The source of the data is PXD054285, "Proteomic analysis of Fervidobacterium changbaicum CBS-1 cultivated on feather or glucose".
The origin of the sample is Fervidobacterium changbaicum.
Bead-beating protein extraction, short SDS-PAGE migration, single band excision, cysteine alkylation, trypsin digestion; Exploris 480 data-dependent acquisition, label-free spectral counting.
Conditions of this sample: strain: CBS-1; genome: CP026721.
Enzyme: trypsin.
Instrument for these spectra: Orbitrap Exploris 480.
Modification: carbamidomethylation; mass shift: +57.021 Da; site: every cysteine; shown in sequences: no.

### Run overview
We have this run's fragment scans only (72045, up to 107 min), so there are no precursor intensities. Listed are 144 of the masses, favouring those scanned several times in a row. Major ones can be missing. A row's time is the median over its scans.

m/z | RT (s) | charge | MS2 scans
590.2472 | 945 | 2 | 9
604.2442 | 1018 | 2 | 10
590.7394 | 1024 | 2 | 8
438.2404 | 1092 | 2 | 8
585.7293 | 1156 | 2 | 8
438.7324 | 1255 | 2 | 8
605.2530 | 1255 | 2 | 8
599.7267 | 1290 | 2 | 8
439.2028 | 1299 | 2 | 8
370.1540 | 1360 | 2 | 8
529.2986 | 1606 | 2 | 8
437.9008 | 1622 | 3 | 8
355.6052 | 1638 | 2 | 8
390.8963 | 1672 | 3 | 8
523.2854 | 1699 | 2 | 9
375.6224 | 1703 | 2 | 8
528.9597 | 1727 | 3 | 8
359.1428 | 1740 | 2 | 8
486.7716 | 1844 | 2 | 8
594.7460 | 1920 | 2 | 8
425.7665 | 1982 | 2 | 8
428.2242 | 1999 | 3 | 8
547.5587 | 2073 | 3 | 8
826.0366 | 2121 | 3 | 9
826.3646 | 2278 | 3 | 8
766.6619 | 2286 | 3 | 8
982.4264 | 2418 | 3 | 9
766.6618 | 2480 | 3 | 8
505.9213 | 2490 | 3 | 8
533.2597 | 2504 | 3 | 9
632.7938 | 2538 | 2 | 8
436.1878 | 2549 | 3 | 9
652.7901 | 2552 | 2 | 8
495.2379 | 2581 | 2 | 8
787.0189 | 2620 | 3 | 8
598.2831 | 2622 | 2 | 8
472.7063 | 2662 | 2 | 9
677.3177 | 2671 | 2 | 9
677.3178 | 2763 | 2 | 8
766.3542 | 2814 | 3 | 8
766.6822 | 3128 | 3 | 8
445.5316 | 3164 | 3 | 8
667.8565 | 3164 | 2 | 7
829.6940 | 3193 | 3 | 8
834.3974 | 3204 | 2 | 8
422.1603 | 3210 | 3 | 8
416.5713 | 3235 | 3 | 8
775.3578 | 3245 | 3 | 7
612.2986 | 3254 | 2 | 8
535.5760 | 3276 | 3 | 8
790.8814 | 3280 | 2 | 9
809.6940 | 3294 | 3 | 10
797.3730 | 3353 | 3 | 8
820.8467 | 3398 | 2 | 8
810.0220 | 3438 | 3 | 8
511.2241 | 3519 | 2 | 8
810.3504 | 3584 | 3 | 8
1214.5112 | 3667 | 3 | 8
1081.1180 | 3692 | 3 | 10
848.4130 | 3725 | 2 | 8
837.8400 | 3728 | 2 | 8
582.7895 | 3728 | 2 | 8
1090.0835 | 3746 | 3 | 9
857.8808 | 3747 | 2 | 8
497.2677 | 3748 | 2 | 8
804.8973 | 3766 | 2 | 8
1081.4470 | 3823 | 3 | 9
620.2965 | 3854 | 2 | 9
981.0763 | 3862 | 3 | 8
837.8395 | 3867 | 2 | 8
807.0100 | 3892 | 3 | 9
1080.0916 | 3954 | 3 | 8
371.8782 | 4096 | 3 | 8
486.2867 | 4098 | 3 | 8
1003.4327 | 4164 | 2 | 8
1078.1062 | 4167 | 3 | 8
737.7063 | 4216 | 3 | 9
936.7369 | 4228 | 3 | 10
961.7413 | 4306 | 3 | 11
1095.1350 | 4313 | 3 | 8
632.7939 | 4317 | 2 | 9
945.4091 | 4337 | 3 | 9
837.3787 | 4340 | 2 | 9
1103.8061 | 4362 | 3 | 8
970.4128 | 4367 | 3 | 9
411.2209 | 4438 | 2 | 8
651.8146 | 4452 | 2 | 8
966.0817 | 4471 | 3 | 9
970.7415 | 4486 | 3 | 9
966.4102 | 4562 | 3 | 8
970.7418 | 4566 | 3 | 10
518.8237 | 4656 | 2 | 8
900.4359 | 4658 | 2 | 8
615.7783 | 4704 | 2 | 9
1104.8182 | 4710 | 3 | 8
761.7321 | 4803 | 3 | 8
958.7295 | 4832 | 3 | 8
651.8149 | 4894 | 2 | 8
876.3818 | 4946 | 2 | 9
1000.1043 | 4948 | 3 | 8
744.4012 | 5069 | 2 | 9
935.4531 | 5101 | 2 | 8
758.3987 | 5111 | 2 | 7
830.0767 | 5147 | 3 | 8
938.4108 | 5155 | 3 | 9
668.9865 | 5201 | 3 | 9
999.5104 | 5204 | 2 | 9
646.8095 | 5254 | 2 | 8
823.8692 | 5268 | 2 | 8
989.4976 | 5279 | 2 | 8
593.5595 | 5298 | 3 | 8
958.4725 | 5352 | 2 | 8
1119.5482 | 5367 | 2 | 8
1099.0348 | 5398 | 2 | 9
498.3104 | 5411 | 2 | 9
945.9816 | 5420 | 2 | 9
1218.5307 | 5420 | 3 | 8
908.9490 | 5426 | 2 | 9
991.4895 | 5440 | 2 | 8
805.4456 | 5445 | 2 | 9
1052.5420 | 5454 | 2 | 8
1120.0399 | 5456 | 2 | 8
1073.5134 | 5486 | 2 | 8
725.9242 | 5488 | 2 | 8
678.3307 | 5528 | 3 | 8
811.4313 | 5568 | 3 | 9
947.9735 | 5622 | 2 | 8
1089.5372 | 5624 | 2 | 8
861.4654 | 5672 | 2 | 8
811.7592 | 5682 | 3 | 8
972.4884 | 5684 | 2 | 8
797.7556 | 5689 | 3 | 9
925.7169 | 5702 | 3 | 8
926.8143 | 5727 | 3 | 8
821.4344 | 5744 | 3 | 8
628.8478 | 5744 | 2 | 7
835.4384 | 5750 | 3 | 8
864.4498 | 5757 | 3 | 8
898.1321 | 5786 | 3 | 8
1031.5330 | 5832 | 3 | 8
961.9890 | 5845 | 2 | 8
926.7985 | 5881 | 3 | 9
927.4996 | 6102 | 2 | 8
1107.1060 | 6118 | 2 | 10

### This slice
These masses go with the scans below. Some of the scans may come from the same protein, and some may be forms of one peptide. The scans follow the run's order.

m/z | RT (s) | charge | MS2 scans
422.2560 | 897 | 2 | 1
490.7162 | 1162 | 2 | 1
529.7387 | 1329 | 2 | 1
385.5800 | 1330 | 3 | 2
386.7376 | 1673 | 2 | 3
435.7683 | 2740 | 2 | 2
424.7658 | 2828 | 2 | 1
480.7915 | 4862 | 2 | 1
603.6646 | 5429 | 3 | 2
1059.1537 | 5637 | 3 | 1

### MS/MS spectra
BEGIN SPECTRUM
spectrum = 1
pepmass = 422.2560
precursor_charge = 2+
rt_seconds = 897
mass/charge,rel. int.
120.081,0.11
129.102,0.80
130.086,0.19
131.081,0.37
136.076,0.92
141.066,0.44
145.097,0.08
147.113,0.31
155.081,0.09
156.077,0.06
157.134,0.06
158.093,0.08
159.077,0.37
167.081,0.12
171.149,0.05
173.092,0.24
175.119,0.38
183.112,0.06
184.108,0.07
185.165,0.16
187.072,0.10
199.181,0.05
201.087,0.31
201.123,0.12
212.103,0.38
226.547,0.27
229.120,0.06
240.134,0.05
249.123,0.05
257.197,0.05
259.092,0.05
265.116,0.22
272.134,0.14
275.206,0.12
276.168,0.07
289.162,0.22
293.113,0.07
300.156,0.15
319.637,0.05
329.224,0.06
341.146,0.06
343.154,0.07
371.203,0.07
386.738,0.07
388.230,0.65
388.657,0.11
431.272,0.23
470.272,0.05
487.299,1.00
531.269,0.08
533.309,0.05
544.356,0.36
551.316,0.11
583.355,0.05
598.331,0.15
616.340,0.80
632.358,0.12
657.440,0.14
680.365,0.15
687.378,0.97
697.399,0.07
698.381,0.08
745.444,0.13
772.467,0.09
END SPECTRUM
Top hit: ADIIQKR
Match probability: 0.95
From: Large ribosomal subunit protein uL22 (rplV, A0ABX5QRW4)
Fragment ions: 158.093 is y1-17; 159.077 is a2; 175.119 is y1; 187.072 is b2; 300.156 is b3; 329.224 is y5(2+); 386.738 is y6(2+); 431.272 is y3; 544.356 is y4; 657.440 is y5; 772.467 is y6
Apparently also in the isolation window: GTAEVVNR (2+, m/z 423.23): 289.162 is y2; 388.230 is y3; 487.299 is y4; 616.340 is y5; 687.378 is y6

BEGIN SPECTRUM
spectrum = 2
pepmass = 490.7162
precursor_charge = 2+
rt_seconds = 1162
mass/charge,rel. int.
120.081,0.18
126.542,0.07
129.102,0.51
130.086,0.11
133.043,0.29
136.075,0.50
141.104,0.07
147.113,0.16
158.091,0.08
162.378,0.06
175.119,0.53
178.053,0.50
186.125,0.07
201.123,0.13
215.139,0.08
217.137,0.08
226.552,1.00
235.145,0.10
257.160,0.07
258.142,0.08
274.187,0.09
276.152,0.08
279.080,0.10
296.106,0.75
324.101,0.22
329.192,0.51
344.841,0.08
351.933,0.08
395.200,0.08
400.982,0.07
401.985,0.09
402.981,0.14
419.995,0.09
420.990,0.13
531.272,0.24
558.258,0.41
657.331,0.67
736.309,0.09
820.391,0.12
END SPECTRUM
Top hit: CYVNDGPR
Match probability: 0.99
From: Large ribosomal subunit protein uL22 (rplV, A0ABX5QRW4)
Fragment ions: 133.043 is a1; 136.075 is Imm-Y; 158.091 is y1-17; 175.119 is y1; 296.106 is a2; 324.101 is b2; 329.192 is y3; 558.258 is y5; 657.331 is y6; 820.391 is y7

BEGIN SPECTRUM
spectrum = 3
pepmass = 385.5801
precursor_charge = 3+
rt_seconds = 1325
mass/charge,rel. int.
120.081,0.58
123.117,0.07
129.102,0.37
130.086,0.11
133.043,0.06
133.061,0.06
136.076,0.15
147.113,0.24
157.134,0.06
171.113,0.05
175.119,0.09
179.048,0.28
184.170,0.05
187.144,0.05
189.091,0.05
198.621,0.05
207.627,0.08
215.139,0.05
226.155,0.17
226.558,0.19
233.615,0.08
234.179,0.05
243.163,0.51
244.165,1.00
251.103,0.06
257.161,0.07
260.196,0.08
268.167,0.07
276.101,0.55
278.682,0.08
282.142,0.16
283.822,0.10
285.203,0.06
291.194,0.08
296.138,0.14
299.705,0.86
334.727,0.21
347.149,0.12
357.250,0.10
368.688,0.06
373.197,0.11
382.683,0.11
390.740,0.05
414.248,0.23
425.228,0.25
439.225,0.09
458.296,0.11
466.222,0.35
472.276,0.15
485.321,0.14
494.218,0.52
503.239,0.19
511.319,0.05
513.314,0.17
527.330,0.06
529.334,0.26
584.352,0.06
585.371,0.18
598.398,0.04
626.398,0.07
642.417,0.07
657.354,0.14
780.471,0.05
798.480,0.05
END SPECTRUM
Top hit: RKEVLATLPK
Match probability: 0.99
From: Large ribosomal subunit protein uL22 (rplV, A0ABX5QRW4)
Fragment ions: 129.102 is y1-18; 130.086 is y1-17; 147.113 is y1; 198.621 is b3-18(2+); 207.627 is b3(2+); 226.155 is y2-18; 244.165 is y2; 257.161 is b4(2+); 285.203 is b2; 357.250 is y3; 390.740 is b7-18(2+); 414.248 is b3; 458.296 is y4; 485.321 is a4; 511.319 is y5-18; 513.314 is b4; 529.334 is y5; 626.398 is b5; 642.417 is y6; 780.471 is b7-18; 798.480 is b7

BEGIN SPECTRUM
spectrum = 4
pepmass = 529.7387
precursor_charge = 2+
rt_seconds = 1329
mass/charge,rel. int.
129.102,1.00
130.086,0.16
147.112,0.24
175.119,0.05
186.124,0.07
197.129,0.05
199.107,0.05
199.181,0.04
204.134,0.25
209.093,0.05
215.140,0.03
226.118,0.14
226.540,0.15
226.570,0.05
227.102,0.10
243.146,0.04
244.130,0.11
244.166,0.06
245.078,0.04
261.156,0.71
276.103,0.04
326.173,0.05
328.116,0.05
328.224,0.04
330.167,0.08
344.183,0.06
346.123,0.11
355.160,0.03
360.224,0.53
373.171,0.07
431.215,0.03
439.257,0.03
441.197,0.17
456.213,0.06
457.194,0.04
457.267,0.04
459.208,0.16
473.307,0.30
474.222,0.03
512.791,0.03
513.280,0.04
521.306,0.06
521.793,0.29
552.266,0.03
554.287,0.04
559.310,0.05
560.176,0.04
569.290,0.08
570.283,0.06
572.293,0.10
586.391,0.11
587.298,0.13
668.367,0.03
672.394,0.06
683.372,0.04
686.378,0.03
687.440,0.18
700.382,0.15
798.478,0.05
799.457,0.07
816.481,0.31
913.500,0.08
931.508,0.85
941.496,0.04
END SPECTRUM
Top hit: none found
Several fragments fit a peptide of similar m/z: KDETIIVGGK (2+, m/z 530.31): 147.112 is y1; 204.134 is y2; 244.130 is b2; 261.156 is y3; 360.224 is y4; 373.171 is b3; 473.307 is y5; 474.222 is b4; 586.391 is y6; 687.440 is y7; 700.382 is b6; 799.457 is b7; 816.481 is y8; 913.500 is b9; 931.508 is y9

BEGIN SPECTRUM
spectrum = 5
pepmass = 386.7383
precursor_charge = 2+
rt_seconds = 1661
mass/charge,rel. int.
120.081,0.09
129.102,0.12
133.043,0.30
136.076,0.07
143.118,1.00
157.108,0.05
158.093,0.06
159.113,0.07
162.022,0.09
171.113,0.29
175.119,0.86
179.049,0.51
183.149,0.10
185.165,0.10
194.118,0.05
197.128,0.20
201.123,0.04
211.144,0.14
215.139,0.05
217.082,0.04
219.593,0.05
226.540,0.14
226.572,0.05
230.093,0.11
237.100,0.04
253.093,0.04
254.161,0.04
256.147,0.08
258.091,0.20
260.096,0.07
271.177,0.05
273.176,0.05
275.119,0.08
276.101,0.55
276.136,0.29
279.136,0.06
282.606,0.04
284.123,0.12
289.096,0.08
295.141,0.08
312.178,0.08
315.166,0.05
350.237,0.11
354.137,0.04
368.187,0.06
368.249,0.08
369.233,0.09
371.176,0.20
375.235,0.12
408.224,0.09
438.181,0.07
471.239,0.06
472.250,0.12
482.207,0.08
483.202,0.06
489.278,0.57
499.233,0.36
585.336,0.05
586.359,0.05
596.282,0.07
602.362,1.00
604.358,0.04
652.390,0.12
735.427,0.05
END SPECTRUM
Top hit: AVINSIR
Match probability: 0.95
From: Large ribosomal subunit protein uL22 (rplV, A0ABX5QRW4)
Fragment ions: 143.118 is a2; 157.108 is y1-18; 158.093 is y1-17; 171.113 is b2; 175.119 is y1; 201.123 is internal-SI; 271.177 is y2-17; 315.166 is internal-INS; 375.235 is y3; 472.250 is y4-17; 489.278 is y4; 585.336 is y5-17; 602.362 is y5

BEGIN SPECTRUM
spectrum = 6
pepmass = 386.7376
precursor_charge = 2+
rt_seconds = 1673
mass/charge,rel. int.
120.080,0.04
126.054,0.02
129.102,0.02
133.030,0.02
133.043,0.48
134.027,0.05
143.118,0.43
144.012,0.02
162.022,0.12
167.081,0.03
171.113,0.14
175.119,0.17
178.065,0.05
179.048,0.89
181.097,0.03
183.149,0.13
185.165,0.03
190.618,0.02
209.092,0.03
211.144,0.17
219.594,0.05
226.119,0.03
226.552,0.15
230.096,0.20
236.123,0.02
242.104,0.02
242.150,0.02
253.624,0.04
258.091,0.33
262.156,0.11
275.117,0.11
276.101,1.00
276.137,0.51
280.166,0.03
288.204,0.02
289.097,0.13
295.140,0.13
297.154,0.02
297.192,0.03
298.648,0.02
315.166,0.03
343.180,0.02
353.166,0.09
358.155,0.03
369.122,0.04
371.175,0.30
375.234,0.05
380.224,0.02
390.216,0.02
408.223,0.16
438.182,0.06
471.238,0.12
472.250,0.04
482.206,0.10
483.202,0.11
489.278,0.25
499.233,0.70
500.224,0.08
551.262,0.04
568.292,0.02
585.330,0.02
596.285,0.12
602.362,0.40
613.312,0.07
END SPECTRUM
The same precursor as scan 5 and at about the same time. Shared peaks include that scan's b2, y1, y3, y4 and y5.
Top hit: AVINSIR
Match probability: 0.95
From: Large ribosomal subunit protein uL22 (rplV, A0ABX5QRW4)
Fragment ions: 143.118 is a2; 171.113 is b2; 175.119 is y1; 288.204 is y2; 375.234 is y3; 380.224 is b4-18; 472.250 is y4-17; 489.278 is y4; 585.330 is y5-17; 602.362 is y5

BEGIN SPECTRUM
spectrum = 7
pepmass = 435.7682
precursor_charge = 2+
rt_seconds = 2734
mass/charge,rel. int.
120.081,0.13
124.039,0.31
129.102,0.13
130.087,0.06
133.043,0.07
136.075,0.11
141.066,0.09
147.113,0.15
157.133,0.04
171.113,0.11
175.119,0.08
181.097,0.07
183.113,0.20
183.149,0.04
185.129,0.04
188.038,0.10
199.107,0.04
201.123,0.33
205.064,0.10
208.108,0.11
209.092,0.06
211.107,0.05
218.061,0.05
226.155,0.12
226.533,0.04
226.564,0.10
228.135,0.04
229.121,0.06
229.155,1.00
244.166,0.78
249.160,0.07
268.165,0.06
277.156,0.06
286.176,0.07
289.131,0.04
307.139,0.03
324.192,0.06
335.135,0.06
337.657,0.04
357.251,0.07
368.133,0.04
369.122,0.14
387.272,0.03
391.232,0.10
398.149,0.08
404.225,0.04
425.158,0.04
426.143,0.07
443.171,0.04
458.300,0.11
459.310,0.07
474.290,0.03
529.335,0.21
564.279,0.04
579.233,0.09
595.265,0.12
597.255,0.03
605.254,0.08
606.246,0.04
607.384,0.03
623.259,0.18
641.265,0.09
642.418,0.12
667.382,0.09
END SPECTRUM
Compared with scan 3, this peptide measures about 284.20 Da lighter. The peaks in common include that scan's y1, y2, y3, y4, y5 and y6. Shifted by that mass: that scan's b4 to 229.121 (b2 here).
Top hit: EVLATLPK
Match probability: 0.99
From: Large ribosomal subunit protein uL22 (rplV, A0ABX5QRW4)
Fragment ions: 129.102 is y1-18; 130.087 is y1-17; 147.113 is y1; 201.123 is a2; 211.107 is b2-18; 226.155 is y2-18; 229.121 is b2; 244.166 is y2; 268.165 is internal-LAT-18; 286.176 is internal-LAT; 324.192 is b3-18; 357.251 is y3; 458.300 is y4; 529.335 is y5; 642.418 is y6

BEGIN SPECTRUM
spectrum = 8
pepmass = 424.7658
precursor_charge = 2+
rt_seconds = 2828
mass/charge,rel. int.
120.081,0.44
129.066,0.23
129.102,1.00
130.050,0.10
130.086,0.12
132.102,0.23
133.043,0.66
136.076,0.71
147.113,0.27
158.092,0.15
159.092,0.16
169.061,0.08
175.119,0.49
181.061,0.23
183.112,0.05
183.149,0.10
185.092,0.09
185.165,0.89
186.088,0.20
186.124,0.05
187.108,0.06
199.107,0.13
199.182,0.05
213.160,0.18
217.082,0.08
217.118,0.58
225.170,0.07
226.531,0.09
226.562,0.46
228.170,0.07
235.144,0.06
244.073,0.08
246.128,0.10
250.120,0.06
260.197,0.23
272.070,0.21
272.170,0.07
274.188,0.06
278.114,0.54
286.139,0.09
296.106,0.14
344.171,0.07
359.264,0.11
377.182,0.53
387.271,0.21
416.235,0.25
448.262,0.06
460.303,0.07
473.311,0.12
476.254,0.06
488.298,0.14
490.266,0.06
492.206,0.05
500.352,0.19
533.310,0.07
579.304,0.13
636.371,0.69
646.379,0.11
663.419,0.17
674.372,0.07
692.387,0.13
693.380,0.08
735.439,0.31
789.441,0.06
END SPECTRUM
Top hit: LVYNVLK
Match probability: 0.95
From: Large ribosomal subunit protein uL22 (rplV, A0ABX5QRW4)
Fragment ions: 129.102 is y1-18; 130.086 is y1-17; 136.076 is Imm-Y; 147.113 is y1; 185.165 is a2; 213.160 is b2; 260.197 is y2; 359.264 is y3; 377.182 is internal-VYN; 473.311 is y4; 476.254 is internal-VYNV; 490.266 is b4; 636.371 is y5; 735.439 is y6

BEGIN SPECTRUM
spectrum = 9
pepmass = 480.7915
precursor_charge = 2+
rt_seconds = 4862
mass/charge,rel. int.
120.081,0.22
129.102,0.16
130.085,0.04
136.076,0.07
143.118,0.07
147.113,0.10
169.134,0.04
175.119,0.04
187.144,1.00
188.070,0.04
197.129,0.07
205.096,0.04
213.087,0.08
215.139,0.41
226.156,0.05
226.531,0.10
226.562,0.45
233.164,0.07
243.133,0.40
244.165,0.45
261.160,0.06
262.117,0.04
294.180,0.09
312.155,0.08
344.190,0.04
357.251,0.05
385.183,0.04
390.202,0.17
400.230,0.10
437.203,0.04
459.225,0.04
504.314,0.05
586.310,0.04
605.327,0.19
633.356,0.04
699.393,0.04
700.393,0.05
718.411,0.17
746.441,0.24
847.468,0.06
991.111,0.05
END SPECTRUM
Top hit: TILEFLPK
Match probability: 0.99
From: Large ribosomal subunit protein uL22 (rplV, A0ABX5QRW4)
Fragment ions: 120.081 is Imm-F; 129.102 is y1-18; 130.085 is y1-17; 147.113 is y1; 187.144 is a2; 197.129 is b2-18; 215.139 is b2; 226.156 is y2-18; 233.164 is internal-FL-28; 243.133 is internal-LE; 244.165 is y2; 261.160 is internal-FL; 357.251 is y3; 390.202 is internal-LEF; 504.314 is y4; 633.356 is y5; 746.441 is y6

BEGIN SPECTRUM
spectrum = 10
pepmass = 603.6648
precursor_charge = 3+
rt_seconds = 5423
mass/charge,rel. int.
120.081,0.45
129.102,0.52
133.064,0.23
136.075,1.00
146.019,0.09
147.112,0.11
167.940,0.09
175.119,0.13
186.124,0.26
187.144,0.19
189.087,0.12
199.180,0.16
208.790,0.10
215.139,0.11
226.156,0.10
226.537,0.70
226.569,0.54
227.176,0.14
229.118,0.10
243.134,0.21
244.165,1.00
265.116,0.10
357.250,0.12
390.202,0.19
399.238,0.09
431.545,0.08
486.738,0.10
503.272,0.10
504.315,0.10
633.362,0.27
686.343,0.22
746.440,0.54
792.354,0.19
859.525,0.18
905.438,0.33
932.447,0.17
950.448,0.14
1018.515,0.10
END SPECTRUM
Compared with scan 9, the neutral mass is about 848.40 Da heavier. Recurring here: that scan's y1, y2, y3, y4, y5 and y6.
Top hit: GKNVSEAYTILEFLPK
Match probability: 0.99
From: Large ribosomal subunit protein uL22 (rplV, A0ABX5QRW4)
Fragment ions: 120.081 is Imm-F; 129.102 is y1-18; 136.075 is Imm-Y; 147.112 is y1; 186.124 is b2; 187.144 is internal-TI-28; 199.180 is internal-IL-28; 215.139 is internal-TI; 227.176 is internal-IL; 243.134 is internal-LE; 244.165 is y2; 265.116 is internal-YT; 357.250 is y3; 390.202 is internal-LEF; 399.238 is b4; 504.315 is y4; 633.362 is y5; 686.343 is b7; 746.440 is y6; 859.525 is y7; 932.447 is b9-18; 950.448 is b9

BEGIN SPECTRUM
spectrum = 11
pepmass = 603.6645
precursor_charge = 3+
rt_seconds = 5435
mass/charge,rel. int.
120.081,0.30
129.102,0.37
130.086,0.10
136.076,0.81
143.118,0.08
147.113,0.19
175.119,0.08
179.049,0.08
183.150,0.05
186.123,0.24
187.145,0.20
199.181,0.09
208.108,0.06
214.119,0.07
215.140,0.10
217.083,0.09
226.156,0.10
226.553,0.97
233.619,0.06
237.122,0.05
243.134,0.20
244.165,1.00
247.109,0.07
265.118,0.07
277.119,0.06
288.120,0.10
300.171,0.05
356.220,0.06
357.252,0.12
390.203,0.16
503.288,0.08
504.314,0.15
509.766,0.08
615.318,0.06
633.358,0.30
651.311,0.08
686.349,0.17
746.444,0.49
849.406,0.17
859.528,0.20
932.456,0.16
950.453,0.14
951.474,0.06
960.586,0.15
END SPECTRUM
Same precursor as scan 10 and at about the same time. The peaks in common include that scan's b9, y1, y2, y3, y4, y5, y6 and y7.
Top hit: GKNVSEAYTILEFLPK
Match probability: 0.99
From: Large ribosomal subunit protein uL22 (rplV, A0ABX5QRW4)
Fragment ions: 120.081 is Imm-F; 129.102 is y1-18; 130.086 is y1-17; 136.076 is Imm-Y; 147.113 is y1; 186.123 is b2; 187.145 is internal-TI-28; 214.119 is internal-NV; 215.140 is internal-TI; 217.083 is internal-SE; 226.156 is y2-18; 237.122 is internal-YT-28; 243.134 is internal-LE; 244.165 is y2; 247.109 is internal-YT-18; 265.118 is internal-YT; 277.119 is internal-EF; 288.120 is internal-SEA; 300.171 is b3; 356.220 is internal-ILE; 357.252 is y3; 390.203 is internal-LEF; 503.288 is internal-ILEF; 504.314 is y4; 615.318 is b6; 633.358 is y5; 686.349 is b7; 746.444 is y6; 849.406 is b8; 859.528 is y7; 932.456 is b9-18; 950.453 is b9; 960.586 is y8

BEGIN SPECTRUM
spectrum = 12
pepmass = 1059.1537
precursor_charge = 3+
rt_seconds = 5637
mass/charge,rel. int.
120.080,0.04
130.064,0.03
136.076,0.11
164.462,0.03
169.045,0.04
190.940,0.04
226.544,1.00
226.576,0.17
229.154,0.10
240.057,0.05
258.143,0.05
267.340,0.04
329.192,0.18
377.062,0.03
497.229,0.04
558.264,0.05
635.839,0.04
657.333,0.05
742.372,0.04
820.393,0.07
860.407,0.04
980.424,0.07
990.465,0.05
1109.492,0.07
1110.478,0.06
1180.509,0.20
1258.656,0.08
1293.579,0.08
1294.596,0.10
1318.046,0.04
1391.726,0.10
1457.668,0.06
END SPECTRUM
Top hit: SAVANATNNFGLSEDNLYIAECYVNDGPR selected as M+1
Match probability: 0.90
From: Large ribosomal subunit protein uL22 (rplV, A0ABX5QRW4)
Fragment ions: 120.080 is Imm-F; 136.076 is Imm-Y; 258.143 is b3; 329.192 is y3; 497.229 is b6-17; 558.264 is y5; 657.333 is y6; 820.393 is y7; 980.424 is y8; 990.465 is b10; 1180.509 is y10; 1293.579 is y11

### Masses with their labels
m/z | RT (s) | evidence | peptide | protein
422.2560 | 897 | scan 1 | ADIIQKR | rplV
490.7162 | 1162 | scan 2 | CYVNDGPR | rplV
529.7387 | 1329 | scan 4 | unassigned | -
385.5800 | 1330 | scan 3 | RKEVLATLPK | rplV
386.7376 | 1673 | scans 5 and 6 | AVINSIR | rplV
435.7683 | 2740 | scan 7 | EVLATLPK | rplV
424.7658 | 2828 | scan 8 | LVYNVLK | rplV
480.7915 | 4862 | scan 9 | TILEFLPK | rplV
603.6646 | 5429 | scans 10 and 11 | GKNVSEAYTILEFLPK | rplV
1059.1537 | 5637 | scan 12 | SAVANATNNFGLSEDNLYIAECYVNDGPR selected as M+1 | rplV

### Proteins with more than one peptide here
- Scans 1, 2, 3, 5, 6, 7, 8, 9, 10, 11 and 12: 9 peptides of Large ribosomal subunit protein uL22 (rplV, A0ABX5QRW4). These scans cover residues 19-28, 47-69, 74-109 and 121-127 of its 149 residues.